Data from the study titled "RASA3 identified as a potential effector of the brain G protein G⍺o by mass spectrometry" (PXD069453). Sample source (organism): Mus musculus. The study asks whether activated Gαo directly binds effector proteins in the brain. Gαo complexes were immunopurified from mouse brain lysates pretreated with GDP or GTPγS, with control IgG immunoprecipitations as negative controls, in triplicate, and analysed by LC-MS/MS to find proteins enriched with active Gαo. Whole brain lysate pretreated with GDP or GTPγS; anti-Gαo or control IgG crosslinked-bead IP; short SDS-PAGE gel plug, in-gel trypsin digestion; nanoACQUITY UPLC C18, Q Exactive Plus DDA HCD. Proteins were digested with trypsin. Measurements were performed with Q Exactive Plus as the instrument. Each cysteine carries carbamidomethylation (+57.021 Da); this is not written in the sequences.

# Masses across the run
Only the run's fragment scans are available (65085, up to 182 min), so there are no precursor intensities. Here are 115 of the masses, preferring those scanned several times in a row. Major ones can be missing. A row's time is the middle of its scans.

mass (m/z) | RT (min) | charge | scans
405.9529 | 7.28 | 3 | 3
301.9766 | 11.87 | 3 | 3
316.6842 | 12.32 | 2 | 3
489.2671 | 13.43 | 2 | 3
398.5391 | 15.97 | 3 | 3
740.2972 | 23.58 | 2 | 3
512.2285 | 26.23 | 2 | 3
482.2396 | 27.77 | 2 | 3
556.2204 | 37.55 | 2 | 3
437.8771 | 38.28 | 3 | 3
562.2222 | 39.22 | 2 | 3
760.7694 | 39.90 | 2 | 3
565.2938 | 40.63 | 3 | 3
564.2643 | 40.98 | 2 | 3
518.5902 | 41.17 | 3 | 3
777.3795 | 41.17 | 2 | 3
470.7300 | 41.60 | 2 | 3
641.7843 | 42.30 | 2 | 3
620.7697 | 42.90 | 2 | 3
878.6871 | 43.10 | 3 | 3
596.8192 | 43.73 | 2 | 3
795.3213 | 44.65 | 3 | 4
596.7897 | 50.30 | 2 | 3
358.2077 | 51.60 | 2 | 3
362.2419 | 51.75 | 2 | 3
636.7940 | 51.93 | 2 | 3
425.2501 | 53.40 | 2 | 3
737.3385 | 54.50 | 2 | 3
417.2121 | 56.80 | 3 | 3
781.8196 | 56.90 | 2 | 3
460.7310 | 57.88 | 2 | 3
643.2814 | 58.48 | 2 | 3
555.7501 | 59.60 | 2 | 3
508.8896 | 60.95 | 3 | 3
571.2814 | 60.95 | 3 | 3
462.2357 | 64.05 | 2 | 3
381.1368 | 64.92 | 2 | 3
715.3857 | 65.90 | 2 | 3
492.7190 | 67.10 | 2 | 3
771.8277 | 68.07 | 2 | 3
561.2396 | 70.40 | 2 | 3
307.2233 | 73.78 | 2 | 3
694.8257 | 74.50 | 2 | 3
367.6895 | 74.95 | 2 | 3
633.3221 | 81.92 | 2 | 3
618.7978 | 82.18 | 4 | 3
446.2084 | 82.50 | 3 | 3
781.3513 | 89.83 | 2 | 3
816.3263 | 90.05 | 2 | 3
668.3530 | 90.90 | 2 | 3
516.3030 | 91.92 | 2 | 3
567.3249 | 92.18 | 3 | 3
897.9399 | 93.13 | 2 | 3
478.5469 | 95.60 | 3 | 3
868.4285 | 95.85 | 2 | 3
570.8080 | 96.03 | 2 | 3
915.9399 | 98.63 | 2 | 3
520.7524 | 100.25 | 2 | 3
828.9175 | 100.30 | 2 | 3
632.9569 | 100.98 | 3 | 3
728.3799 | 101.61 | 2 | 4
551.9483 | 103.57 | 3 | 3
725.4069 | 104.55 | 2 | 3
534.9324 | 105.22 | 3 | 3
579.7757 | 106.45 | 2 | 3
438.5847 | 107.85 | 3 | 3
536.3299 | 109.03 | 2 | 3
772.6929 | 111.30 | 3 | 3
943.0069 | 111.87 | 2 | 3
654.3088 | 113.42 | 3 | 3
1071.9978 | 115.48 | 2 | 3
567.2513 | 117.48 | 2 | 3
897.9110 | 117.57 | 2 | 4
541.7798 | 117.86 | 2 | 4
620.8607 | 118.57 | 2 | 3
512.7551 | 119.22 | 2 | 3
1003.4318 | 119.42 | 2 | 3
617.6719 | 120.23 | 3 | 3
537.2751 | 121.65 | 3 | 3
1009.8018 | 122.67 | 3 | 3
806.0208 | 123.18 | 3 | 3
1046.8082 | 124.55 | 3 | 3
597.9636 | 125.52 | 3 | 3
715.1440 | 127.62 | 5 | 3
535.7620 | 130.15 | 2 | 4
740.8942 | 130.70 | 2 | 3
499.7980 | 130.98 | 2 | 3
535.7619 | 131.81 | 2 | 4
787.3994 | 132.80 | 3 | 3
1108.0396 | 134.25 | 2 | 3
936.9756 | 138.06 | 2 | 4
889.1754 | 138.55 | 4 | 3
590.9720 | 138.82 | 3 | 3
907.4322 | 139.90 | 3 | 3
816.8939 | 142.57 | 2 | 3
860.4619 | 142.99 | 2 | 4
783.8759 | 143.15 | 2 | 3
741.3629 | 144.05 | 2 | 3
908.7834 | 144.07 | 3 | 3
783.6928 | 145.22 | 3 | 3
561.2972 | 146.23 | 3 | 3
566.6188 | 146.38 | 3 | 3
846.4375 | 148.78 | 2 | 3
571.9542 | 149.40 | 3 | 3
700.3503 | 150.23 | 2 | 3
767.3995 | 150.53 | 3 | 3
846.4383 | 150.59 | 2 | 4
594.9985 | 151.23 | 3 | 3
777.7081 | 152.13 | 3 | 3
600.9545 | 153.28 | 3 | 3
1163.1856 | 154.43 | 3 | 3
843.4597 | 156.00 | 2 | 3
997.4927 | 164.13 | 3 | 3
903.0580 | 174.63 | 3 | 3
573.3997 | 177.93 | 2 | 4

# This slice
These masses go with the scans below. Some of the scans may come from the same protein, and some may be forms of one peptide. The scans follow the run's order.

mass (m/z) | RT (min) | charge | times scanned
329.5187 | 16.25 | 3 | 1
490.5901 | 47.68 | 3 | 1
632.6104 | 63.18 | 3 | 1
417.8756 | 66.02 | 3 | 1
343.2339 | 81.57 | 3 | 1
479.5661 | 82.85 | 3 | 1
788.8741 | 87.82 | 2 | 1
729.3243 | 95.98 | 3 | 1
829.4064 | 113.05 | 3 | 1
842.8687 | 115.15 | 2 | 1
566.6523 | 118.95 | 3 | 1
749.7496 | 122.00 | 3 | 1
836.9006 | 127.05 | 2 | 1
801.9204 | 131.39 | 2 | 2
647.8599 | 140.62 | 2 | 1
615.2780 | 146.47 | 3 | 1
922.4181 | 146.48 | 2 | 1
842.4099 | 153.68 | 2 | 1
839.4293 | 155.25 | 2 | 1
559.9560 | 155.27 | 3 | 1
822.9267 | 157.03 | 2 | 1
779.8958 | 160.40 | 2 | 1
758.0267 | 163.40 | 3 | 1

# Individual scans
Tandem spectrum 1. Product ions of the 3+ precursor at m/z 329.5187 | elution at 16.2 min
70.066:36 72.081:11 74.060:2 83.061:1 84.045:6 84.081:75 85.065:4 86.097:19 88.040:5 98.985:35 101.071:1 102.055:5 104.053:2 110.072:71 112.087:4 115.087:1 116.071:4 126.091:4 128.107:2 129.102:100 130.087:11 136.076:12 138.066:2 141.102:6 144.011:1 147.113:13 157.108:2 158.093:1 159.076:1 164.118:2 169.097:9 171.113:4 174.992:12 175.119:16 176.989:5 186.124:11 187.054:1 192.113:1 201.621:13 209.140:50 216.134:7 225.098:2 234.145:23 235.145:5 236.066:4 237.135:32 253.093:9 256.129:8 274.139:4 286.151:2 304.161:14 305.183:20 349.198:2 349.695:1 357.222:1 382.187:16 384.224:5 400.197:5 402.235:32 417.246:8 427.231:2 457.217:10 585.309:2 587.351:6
Peak identities: 70.066 immonium P; 72.081 immonium V; 74.060 y1^2; 84.081 immonium K-17; 110.072 immonium H; 129.102 y1-18; 130.087 y1-17; 136.076 immonium Y; 141.102 PA-28 internal; 147.113 y1; 159.076 AS internal; 169.097 PA internal; 186.124 GK internal; 201.621 y4^2; 209.140 a2; 216.134 y2-18; 234.145 y2; 237.135 b2; 256.129 PAS internal; 305.183 y3; 382.187 b3-18; 384.224 y4-18; 400.197 b3; 402.235 y4; 457.217 b4; 585.309 b5; 587.351 y6
Plausible peptides:
  HVYGKPASK	0.99
Source protein: Coronin-2A (Coro2a, Q8C0P5)

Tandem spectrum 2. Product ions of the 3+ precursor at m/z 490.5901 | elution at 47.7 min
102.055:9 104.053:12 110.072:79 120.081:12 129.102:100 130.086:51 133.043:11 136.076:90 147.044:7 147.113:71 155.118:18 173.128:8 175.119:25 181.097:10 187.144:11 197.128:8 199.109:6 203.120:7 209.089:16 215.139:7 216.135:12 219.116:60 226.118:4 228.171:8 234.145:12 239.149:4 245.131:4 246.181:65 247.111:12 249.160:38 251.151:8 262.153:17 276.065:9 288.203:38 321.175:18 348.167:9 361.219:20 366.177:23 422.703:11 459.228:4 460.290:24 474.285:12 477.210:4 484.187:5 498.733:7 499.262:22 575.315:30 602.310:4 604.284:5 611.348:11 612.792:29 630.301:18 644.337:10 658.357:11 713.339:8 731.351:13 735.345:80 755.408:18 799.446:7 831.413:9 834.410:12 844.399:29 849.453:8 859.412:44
Peak identities: 102.055 immonium E; 104.053 immonium M; 110.072 immonium H; 120.081 b2-17^2; 129.102 y1-18; 130.086 y1-17; 147.113 y1; 228.171 y2-18; 239.149 b2-17; 246.181 y2; 366.177 b6^2; 474.285 y4; 498.733 b8^2; 499.262 b4; 602.310 a5; 604.284 b10-17^2; 611.348 y5; 612.792 b10^2; 630.301 b5; 713.339 b6-18; 731.351 b6; 831.413 a7; 859.412 b7
Plausible peptides:
  VRENMTQHLDVK	0.99
Source protein: Calcium-transporting ATPase (Atp2b4, E9Q828)

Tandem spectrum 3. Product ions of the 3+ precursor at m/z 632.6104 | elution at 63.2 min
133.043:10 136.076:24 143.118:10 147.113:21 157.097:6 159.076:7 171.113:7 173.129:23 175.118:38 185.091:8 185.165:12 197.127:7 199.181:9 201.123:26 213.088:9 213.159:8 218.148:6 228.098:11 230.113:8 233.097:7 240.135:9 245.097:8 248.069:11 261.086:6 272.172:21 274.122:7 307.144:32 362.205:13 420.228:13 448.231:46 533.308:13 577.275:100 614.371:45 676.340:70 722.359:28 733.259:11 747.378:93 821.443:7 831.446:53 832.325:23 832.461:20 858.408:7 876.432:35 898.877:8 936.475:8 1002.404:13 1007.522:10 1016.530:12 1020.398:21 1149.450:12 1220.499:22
Peak identities: 133.043 immonium C(cam); 143.118 AV-28 internal; 157.097 b2; 171.113 AV internal; 175.118 y1; 274.122 CL internal; 448.231 y3; 577.275 y4; 676.340 y5; 747.378 y6; 832.325 b7; 858.408 y7-18; 876.432 y7; 898.877 y15^2; 1002.404 b9-18; 1020.398 b9; 1149.450 b10; 1220.499 b11
Plausible peptides:
  VGCDREDSTEAVECLR	0.99
Source protein: Neuroligin-2 (Nlgn2, Q69ZK9)

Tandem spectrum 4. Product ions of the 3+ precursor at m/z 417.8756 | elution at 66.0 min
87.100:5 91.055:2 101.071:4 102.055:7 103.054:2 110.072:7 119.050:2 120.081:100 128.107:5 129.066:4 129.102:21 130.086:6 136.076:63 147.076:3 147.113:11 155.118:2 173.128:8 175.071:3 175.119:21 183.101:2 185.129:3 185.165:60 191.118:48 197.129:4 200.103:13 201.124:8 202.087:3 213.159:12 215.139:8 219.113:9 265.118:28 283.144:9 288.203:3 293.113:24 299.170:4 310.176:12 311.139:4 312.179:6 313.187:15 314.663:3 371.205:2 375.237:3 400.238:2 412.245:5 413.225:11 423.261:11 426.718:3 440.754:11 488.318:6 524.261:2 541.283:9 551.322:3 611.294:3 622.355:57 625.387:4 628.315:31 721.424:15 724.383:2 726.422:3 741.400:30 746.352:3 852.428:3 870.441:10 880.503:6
Peak identities: 101.071 immonium Q; 102.055 immonium E; 110.072 immonium H; 120.081 immonium F; 136.076 immonium Y; 173.128 LS-28 internal; 175.119 y1; 191.118 a2; 201.124 LS internal; 219.113 b2; 265.118 YE-28 internal; 283.144 FY-28 internal; 293.113 YE internal; 311.139 FY internal; 312.179 y2; 314.663 y5^2; 371.205 y6^2; 413.225 y3; 426.718 y7-18^2; 524.261 y4-17; 541.283 y4; 611.294 y5-17; 628.315 y5; 741.400 y6; 852.428 y7-18; 870.441 y7
Plausible peptides:
  AFYELSQTHR	0.99
Source protein: PRKCA-binding protein (Pick1, Q62083)
Probably mixed in: LVAQLYK [z=2] - 147.113 y1; 213.159 b2; 310.176 y2; 423.261 y3; 551.322 y4; 622.355 y5; 721.424 y6

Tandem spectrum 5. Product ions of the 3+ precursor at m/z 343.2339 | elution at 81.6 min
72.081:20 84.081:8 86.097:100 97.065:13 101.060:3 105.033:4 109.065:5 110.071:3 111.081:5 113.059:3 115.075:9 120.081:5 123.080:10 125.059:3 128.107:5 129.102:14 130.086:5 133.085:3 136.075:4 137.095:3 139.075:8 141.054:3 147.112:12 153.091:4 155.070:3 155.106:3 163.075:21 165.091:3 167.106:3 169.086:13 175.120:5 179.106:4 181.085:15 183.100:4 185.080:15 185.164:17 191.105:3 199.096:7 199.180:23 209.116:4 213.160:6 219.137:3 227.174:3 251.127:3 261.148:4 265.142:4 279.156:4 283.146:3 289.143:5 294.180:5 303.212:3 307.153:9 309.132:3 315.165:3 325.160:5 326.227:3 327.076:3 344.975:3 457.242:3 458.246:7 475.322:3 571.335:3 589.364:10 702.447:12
Peak identities: 72.081 immonium V; 84.081 immonium K-17; 86.097 immonium L/I; 129.102 y1-18; 130.086 y1-17; 147.112 y1; 199.180 a2; 227.174 b2; 315.165 LNS internal; 475.322 y4; 589.364 y5; 702.447 y6
Plausible peptides:
  LIVLNSLKK	0.80
  LLVLNSLKK	0.15
Leucine and isoleucine cannot be told apart here.
Source protein: Volume-regulated anion channel subunit LRRC8A (Lrrc8a, Q80WG5) (or a close relative)

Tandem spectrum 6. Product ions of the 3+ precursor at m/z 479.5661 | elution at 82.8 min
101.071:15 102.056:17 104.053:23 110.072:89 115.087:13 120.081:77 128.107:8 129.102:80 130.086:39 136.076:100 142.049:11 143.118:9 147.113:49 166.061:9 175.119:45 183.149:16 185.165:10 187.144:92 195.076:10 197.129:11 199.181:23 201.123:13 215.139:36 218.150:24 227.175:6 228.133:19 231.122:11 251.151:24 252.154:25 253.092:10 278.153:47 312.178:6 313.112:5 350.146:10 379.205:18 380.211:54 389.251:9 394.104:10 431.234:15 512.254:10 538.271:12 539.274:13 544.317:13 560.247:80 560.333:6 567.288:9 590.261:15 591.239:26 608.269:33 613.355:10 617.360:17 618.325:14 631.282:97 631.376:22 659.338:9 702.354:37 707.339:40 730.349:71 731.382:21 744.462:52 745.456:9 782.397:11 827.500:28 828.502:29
Peak identities: 101.071 immonium Q; 104.053 immonium M; 120.081 immonium F; 129.102 y1-18; 130.086 y1-17; 147.113 y1; 278.153 y2; 312.178 b2-18; 560.247 b4; 590.261 y5-18; 591.239 y5-17; 608.269 y5; 631.282 b5; 702.354 a6; 707.339 y6; 730.349 b6
Plausible peptides:
  (+26.02)-RFDDAVVQSDMK	0.80
Source protein: Heat shock cognate 71 kDa protein (Hspa8, P63017), if the peptide is right

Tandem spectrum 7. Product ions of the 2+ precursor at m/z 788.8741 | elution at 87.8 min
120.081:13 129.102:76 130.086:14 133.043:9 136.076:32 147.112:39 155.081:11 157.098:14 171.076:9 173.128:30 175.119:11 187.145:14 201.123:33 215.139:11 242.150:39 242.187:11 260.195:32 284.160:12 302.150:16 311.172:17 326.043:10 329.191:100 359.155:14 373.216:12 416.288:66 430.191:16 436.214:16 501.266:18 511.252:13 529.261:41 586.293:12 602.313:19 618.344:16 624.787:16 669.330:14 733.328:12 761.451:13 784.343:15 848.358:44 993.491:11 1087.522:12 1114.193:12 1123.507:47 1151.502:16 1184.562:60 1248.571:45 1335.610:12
Peak identities: 120.081 immonium F; 175.119 y1; 242.150 b3; 302.150 PGF internal; 311.172 b4-18; 329.191 y3; 586.293 y6; 624.787 y12^2; 669.330 y7-64; 733.328 y7; 848.358 y8; 1087.522 y11-64; 1151.502 y11; 1184.562 y12-64; 1248.571 b13; 1335.610 y13
Plausible peptides:
  AGLSPGFVDM(+15.99)GAEPGR	0.99
Source protein: Lysophospholipid acyltransferase LPCAT4 (Lpcat4, Q6NVG1)

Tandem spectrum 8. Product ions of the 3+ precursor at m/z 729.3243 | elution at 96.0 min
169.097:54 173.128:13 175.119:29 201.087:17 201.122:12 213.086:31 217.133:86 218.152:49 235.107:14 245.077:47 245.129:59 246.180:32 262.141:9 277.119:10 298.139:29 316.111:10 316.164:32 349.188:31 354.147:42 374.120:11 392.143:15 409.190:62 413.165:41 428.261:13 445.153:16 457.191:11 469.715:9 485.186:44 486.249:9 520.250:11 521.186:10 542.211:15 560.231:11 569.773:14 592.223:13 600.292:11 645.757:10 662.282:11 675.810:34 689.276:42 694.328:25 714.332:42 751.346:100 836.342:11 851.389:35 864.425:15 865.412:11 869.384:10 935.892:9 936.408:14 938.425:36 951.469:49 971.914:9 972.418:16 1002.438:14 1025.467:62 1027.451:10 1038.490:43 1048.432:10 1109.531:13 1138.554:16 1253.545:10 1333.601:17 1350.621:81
Peak identities: 169.097 PA internal; 201.087 AE internal; 201.122 y2-17; 213.086 PD internal; 217.133 a2; 218.152 y2; 245.077 ED internal; 245.129 b2; 277.119 EF internal; 298.139 PAE internal; 316.111 AED internal; 316.164 b3; 349.188 y3; 374.120 EDE internal; 392.143 DEF internal; 413.165 PAED internal; 445.153 AEDE internal; 469.715 y8^2; 486.249 y4; 521.186 EDEF internal; 542.211 PAEDE internal; 560.231 b5; 569.773 y10^2; 600.292 y5; 675.810 y12^2; 689.276 b6; 714.332 y6; 836.342 b7; 851.389 y7; 935.892 y16^2; 938.425 y8; 1025.467 y9; 1048.432 b9; 1138.554 y10; 1253.545 y11; 1333.601 y12-17; 1350.621 y12
Plausible peptides:
  FPAEDEFPDLSSHNNHMAK	0.99
Source protein: Creatine kinase B-type (Ckb, Q04447)

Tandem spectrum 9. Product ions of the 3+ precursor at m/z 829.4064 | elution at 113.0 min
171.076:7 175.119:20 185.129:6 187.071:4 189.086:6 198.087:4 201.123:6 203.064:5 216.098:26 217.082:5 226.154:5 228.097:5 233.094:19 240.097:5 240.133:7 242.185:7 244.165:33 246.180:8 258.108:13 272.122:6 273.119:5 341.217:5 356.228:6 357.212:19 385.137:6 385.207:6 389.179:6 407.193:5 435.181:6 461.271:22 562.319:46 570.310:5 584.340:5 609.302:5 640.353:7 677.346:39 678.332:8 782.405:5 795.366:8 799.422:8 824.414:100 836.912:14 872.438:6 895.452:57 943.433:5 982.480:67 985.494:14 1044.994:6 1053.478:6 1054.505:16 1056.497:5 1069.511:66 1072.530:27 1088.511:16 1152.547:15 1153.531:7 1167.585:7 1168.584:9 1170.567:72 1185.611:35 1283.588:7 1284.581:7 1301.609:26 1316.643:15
Peak identities: 171.076 TS-18 internal; 187.071 AD internal; 189.086 TS internal; 198.087 SQ-18 internal; 201.123 SL internal; 203.064 DS internal; 216.098 SQ internal; 217.082 DT internal; 233.094 MT internal; 242.185 b2; 246.180 y2; 356.228 y3-18; 357.212 b3; 461.271 y4; 562.319 y5; 584.340 b5; 677.346 y6; 782.405 b7-17; 799.422 b7; 824.414 y7; 895.452 y8; 943.433 y18-17^2; 982.480 y9; 985.494 b9; 1054.505 b10-18; 1056.497 y20-18^2; 1069.511 y10; 1072.530 b10; 1152.547 y11-18; 1153.531 y11-17; 1167.585 b11-18; 1168.584 b11-17; 1170.567 y11; 1185.611 b11; 1283.588 y12-18; 1284.581 y12-17; 1301.609 y12; 1316.643 b12
Plausible peptides:
  LKDLNSQADSLMTSSAFDTSQVK	0.99
Source protein: Spectrin alpha chain, non-erythrocytic 1 (Sptan1, P16546)

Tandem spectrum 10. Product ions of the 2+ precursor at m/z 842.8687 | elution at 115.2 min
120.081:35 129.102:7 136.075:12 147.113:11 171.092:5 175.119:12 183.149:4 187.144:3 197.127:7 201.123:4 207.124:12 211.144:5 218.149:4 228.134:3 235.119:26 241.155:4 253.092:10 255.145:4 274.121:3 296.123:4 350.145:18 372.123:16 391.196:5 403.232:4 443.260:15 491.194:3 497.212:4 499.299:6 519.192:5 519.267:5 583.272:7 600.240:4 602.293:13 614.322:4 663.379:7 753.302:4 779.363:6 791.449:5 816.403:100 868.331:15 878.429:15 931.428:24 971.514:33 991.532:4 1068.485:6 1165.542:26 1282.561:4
Peak identities: none made
Plausible peptides: no confident match

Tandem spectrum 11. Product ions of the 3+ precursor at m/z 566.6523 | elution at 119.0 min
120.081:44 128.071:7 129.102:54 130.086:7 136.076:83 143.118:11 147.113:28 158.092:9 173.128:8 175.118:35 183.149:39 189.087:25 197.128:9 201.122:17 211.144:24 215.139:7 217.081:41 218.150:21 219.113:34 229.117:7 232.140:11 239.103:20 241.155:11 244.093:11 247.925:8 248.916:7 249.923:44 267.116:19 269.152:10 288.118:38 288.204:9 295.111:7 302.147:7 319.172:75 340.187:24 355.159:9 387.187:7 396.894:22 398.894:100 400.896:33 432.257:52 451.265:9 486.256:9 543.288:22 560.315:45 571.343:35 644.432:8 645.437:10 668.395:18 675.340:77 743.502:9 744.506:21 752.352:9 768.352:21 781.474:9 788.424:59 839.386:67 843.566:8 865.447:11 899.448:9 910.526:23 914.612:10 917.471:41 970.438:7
Peak identities: 158.092 y1-17; 175.118 y1; 232.140 y2; 302.147 y3-17; 319.172 y3; 340.187 PIE internal; 432.257 y4; 486.256 y13^3; 543.288 y5-17; 560.315 y5; 571.343 b5; 668.395 b6; 675.340 y6; 781.474 b7; 788.424 y7; 899.448 y8-18; 910.526 b8; 917.471 y8
Plausible peptides:
  IKESLPIELDQLSGR	0.98
Source protein: Oxidation resistance protein 1 (Oxr1, Q4KMM3)

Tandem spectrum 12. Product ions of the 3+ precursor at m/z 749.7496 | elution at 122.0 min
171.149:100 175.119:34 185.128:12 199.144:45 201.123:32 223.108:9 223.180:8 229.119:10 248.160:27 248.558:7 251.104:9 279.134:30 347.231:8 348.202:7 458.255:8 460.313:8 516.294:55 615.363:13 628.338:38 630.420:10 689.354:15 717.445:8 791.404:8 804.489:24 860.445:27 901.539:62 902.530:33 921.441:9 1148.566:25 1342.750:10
Peak identities: 171.149 a2; 199.144 b2; 201.123 VT internal; 229.119 DI internal; 248.160 y2; 347.231 y3; 348.202 PHL internal; 460.313 y4; 630.420 y6; 717.445 y7; 804.489 y8; 901.539 y9; 1342.750 y13
Plausible peptides:
  VVSNSAPHLVDINPSSGLLVTK	0.90
Source protein: Protocadherin-19 (Pcdh19, Q80TF3)

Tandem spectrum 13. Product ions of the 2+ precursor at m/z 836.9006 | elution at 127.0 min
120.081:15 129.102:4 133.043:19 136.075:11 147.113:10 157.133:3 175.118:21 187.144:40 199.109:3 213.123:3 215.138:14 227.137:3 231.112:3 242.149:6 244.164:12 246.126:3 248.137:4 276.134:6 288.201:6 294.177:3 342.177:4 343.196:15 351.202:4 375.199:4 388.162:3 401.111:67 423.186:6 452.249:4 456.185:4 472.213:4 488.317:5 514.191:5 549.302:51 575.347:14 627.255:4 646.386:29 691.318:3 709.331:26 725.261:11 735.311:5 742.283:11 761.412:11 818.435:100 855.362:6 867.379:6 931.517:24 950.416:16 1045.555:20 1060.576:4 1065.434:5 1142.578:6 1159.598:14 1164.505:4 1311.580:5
Peak identities: 133.043 immonium C(cam); 175.118 y1; 288.201 y2; 342.177 LNN internal; 388.162 CLN internal; 401.111 b3; 488.317 y4; 514.191 b4; 575.347 y5; 646.386 y6; 725.261 b6-17; 742.283 b6; 761.412 y7; 818.435 y8; 855.362 b7; 931.517 y9; 1045.555 y10; 1142.578 y11-17; 1159.598 y11
Plausible peptides:
  (-17.03)-QECLNNIGDASSLIR	0.99
Source protein: Transportin-2 (Tnpo2, Q99LG2)

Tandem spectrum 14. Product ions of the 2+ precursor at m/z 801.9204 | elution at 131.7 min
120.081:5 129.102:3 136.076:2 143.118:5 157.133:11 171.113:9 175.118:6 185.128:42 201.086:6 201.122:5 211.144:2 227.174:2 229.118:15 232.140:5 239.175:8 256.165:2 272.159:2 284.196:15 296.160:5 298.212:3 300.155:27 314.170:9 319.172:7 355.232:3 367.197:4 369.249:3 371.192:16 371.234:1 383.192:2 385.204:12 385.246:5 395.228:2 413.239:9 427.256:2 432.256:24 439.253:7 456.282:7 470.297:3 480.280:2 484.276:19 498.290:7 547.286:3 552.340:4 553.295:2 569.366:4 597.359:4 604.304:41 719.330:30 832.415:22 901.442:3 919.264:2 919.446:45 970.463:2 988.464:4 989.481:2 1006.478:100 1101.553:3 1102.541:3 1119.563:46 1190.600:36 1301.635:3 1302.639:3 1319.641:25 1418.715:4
Peak identities: 143.118 AV-28 internal; 157.133 a2; 171.113 AV internal; 175.118 y1; 185.128 b2; 201.086 EA internal; 201.122 LS internal; 229.118 VE internal; 232.140 y2; 272.159 ALS internal; 284.196 b3; 296.160 EAL-18 internal; 300.155 AVE internal; 314.170 EAL internal; 319.172 y3; 371.192 AVEA internal; 385.246 a4; 395.228 b4-18; 413.239 b4; 432.256 y4; 456.282 a5; 484.276 b5; 547.286 y5; 569.366 a6; 597.359 b6; 604.304 y6; 719.330 y7; 832.415 y8; 901.442 y9-18; 919.446 y9; 988.464 y10-18; 1006.478 y10; 1101.553 y11-18; 1102.541 y11-17; 1119.563 y11; 1190.600 y12; 1301.635 y13-18; 1302.639 y13-18 isotope; 1319.641 y13; 1418.715 y14
Plausible peptides:
  LAVEALSSLDGDLSGR	0.99
Source protein: Creatine kinase B-type (Ckb, Q04447)

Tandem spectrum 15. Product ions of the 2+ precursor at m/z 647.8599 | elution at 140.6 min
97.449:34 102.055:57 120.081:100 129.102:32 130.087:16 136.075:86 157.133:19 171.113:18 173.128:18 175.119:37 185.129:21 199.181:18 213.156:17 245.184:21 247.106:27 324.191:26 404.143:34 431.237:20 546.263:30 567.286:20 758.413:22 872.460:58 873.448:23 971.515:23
Peak identities: 175.119 y1; 324.191 b3; 431.237 y4; 546.263 y5; 758.413 y7; 872.460 y8; 971.515 y9
Plausible peptides:
  (-17.03)-QVIVNLVDQAGR	0.99
Source protein: Phosphatidylinositide phosphatase SAC2 (Inpp5f, Q8CDA1)

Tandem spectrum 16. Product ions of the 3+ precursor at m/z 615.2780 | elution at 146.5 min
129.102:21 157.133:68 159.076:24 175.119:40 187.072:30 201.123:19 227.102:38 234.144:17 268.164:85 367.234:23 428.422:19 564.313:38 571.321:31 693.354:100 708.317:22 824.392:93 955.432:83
Peak identities: 159.076 a2; 175.119 y1; 187.072 b2; 201.123 IS internal; 564.313 y4; 693.354 y5; 824.392 y6; 955.432 y7
Plausible peptides:
  GEISSTQDAMMEEIFR	0.90
Source protein: Bleomycin hydrolase (Blmh, Q8R016)

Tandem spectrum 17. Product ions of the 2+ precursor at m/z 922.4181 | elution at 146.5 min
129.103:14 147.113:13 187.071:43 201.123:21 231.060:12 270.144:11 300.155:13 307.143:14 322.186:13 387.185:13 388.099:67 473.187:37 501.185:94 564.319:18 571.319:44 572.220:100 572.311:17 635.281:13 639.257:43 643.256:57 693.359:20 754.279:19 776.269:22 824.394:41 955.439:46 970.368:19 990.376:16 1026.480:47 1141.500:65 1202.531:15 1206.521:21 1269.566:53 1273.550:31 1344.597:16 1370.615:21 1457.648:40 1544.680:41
The same neutral mass as scan 16, at another charge and at about the same time. Recurring here: scan 16's b2, y4, y5, y6 and y7.
Peak identities: 187.071 b2; 201.123 IS internal; 300.155 b3; 322.186 y2; 387.185 b4; 564.319 y4; 635.281 y10^2; 693.359 y5; 824.394 y6; 955.439 y7; 1026.480 y8; 1141.500 y9; 1269.566 y10; 1370.615 y11; 1457.648 y12; 1544.680 y13
Plausible peptides:
  GEISSTQDAMMEEIFR	0.99
Source protein: Bleomycin hydrolase (Blmh, Q8R016)

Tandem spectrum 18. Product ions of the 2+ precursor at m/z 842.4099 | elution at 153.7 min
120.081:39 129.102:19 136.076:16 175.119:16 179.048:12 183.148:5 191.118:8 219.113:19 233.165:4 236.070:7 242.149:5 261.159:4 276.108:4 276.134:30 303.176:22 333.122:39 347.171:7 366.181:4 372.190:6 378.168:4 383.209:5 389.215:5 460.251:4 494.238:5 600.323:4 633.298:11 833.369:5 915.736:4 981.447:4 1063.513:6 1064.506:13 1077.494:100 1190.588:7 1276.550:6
Peak identities: 120.081 immonium F; 175.119 y1; 191.118 a2; 219.113 b2; 242.149 QL internal; 276.134 FQ internal; 303.176 y3; 347.171 AFQ internal; 366.181 b3; 389.215 FQL internal; 460.251 AFQL internal; 494.238 b4; 633.298 y7; 833.369 y9; 1077.494 y11; 1190.588 y12
Plausible peptides:
  FAFQLPFAEGASDGAR	0.99
Source protein: Protein phosphatase 1 regulatory subunit 3F (Ppp1r3f, Q9JIG4)

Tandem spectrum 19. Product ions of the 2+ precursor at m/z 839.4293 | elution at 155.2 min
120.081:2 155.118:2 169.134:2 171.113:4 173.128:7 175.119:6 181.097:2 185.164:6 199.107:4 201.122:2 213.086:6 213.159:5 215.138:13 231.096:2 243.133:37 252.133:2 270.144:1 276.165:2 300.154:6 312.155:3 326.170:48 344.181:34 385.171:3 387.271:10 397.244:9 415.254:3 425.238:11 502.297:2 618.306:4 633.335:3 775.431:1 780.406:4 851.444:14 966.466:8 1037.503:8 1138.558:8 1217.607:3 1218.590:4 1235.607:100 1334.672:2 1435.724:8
Peak identities: 120.081 immonium F; 171.113 PT-28 internal; 173.128 TV-28 internal; 175.119 y1; 181.097 PT-18 internal; 185.164 LV-28 internal; 199.107 PT internal; 201.122 TV internal; 213.086 ET-18 internal; 213.159 LV internal; 215.138 a2; 231.096 ET internal; 243.133 b2; 252.133 PTA-18 internal; 270.144 PTA internal; 326.170 b3-18; 344.181 b3; 385.171 PTAD internal; 387.271 y3; 425.238 b4-18; 502.297 y4; 618.306 y11^2; 633.335 y5; 780.406 y6; 851.444 y7; 966.466 y8; 1037.503 y9; 1138.558 y10; 1217.607 y11-18; 1218.590 y11-17; 1235.607 y11; 1334.672 y12; 1435.724 y13
Plausible peptides:
  IETVPTADAFMDLVR	0.99
Source protein: Excitatory amino acid transporter 4 (Slc1a6, O35544)

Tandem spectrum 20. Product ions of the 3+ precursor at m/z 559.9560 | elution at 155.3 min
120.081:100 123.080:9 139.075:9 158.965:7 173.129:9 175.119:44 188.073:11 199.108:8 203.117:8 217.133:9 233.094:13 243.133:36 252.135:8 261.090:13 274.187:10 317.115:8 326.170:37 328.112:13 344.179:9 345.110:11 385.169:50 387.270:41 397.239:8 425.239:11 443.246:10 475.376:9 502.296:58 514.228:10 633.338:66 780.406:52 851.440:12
Same neutral mass as scan 19, in a different charge state and at about the same time. Recurring here: that scan's b2, b3, y1, y3, y4, y5, y6 and y7.
Peak identities: 120.081 immonium F; 175.119 y1; 199.108 PT internal; 243.133 b2; 274.187 y2; 326.170 b3-18; 344.179 b3; 385.169 PTAD internal; 387.270 y3; 425.239 b4-18; 443.246 b4; 502.296 y4; 633.338 y5; 780.406 y6; 851.440 y7
Plausible peptides:
  IETVPTADAFMDLVR	0.99
Source protein: Excitatory amino acid transporter 4 (Slc1a6, O35544)

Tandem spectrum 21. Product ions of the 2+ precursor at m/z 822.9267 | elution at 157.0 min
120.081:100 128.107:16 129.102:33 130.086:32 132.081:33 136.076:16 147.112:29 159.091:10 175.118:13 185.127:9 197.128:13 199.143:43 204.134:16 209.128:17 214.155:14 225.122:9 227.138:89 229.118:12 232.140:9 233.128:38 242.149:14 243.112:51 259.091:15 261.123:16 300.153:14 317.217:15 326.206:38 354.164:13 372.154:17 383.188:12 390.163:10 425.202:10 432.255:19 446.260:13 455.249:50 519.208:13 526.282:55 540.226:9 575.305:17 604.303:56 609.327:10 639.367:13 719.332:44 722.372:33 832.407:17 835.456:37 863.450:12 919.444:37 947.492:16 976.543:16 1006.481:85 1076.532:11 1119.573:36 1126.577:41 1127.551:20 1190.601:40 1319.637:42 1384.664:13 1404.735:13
Relative to scan 14, this peptide measures about 42.01 Da heavier. The peaks in common include scan 14's y4, y6, y7, y8, y9, y10, y12 and y13. Shifted by that mass: that scan's b2 to 227.138, b3 to 326.206, b4 to 455.249, b5 to 526.282, b6 to 639.367.
Peak identities: 128.107 a1; 175.118 y1; 185.127 AL internal; 199.143 a2; 209.128 b2-18; 227.138 b2; 229.118 VE internal; 232.140 y2; 300.153 AVE internal; 326.206 b3; 432.255 y4; 455.249 b4; 526.282 b5; 604.303 y6; 639.367 b6; 719.332 y7; 832.407 y8; 919.444 y9; 1006.481 y10; 1190.601 y12; 1319.637 y13
Plausible peptides:
  (+42.01)-LAVEALSSLDGDLSGR	0.90
Source protein: Creatine kinase B-type (Ckb, Q04447)

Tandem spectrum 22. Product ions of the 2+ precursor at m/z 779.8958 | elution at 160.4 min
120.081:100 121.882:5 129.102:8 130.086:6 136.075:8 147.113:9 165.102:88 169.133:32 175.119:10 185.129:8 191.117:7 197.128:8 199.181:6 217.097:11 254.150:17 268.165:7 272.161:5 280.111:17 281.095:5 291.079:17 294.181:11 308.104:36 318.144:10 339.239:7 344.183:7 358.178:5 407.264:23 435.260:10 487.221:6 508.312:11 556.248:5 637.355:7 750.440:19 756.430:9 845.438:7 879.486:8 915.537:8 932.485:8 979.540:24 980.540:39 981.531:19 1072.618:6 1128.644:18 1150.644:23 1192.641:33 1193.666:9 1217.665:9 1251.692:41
Peak identities: 120.081 immonium F; 129.102 y1-18; 130.086 y1-17; 147.113 y1; 254.150 TGL-18 internal; 272.161 TGL internal; 280.111 a2; 294.181 y2; 308.104 b2; 344.183 LTQ(+0.98) internal; 407.264 y3; 508.312 y4; 637.355 y5; 750.440 y6; 879.486 y7; 980.540 y8; 1150.644 y10; 1251.692 y11
Plausible peptides:
  FCTGLTQ(+0.98)IETLFK	0.99
Source protein: Creatine kinase B-type (Ckb, Q04447)

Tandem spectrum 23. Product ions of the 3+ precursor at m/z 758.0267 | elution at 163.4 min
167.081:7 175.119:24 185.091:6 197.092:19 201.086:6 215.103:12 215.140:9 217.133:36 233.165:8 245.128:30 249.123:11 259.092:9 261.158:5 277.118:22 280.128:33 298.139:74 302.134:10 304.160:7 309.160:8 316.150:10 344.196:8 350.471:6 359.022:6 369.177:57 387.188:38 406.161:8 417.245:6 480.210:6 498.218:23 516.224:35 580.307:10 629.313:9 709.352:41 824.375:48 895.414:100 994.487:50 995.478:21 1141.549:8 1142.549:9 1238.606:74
Peak identities: 175.119 y1; 197.092 b2-18; 201.086 AE internal; 215.103 b2; 217.133 PF-28 internal; 233.165 LF-28 internal; 245.128 PF internal; 249.123 FE-28 internal; 259.092 EE internal; 261.158 LF internal; 277.118 FE internal; 298.139 b3-18; 302.134 TAE internal; 304.160 y2; 316.150 b3; 344.196 PFV internal; 369.177 b4-18; 387.188 b4; 406.161 FEE internal; 417.245 y3; 498.218 b5-18; 516.224 b5; 580.307 y4; 629.313 b6; 709.352 y5; 824.375 y6; 895.414 y7; 994.487 y8; 1141.549 y9; 1142.549 y9 isotope; 1238.606 y10
Plausible peptides:
  (+42.01)-ATTAELFEEPFVADEYIER	0.99
Source protein: Exocyst complex component 5 (Exoc5, Q3TPX4)

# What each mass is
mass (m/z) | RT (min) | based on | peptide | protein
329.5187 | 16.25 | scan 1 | HVYGKPASK | Coro2a
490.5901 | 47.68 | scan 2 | VRENMTQHLDVK | Atp2b4
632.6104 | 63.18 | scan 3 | VGCDREDSTEAVECLR | Nlgn2
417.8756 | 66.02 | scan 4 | AFYELSQTHR | Pick1
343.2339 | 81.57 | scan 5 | LIVLNSLKK (I or L uncertain) | Lrrc8a (or a close relative)
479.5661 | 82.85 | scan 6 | (+26.02)-RFDDAVVQSDMK (uncertain) | Hspa8, if the peptide is right
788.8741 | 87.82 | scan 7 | AGLSPGFVDM(+15.99)GAEPGR | Lpcat4
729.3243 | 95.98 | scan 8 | FPAEDEFPDLSSHNNHMAK | Ckb
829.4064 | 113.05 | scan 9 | LKDLNSQADSLMTSSAFDTSQVK | Sptan1
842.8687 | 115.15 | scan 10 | no label | -
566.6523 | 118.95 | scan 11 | IKESLPIELDQLSGR | Oxr1
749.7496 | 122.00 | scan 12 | VVSNSAPHLVDINPSSGLLVTK | Pcdh19
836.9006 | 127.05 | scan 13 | (-17.03)-QECLNNIGDASSLIR | Tnpo2
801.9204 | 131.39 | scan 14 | LAVEALSSLDGDLSGR | Ckb
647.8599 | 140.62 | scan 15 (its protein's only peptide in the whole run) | (-17.03)-QVIVNLVDQAGR | Inpp5f (rests on one peptide)
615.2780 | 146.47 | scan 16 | GEISSTQDAMMEEIFR | Blmh
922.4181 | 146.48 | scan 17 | GEISSTQDAMMEEIFR | Blmh
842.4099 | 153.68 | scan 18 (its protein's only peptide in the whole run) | FAFQLPFAEGASDGAR | Ppp1r3f (rests on one peptide)
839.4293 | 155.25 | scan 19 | IETVPTADAFMDLVR | Slc1a6
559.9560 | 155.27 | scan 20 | IETVPTADAFMDLVR | Slc1a6
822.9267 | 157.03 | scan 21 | (+42.01)-LAVEALSSLDGDLSGR | Ckb
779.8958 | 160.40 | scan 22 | FCTGLTQ(+0.98)IETLFK | Ckb
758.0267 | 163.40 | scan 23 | (+42.01)-ATTAELFEEPFVADEYIER | Exoc5

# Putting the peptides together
- Scans 8, 14, 21 and 22: 3 peptides of Creatine kinase B-type (Ckb, Q04447). These scans cover residues 14-32, 157-172 and 253-265 of its 381 residues.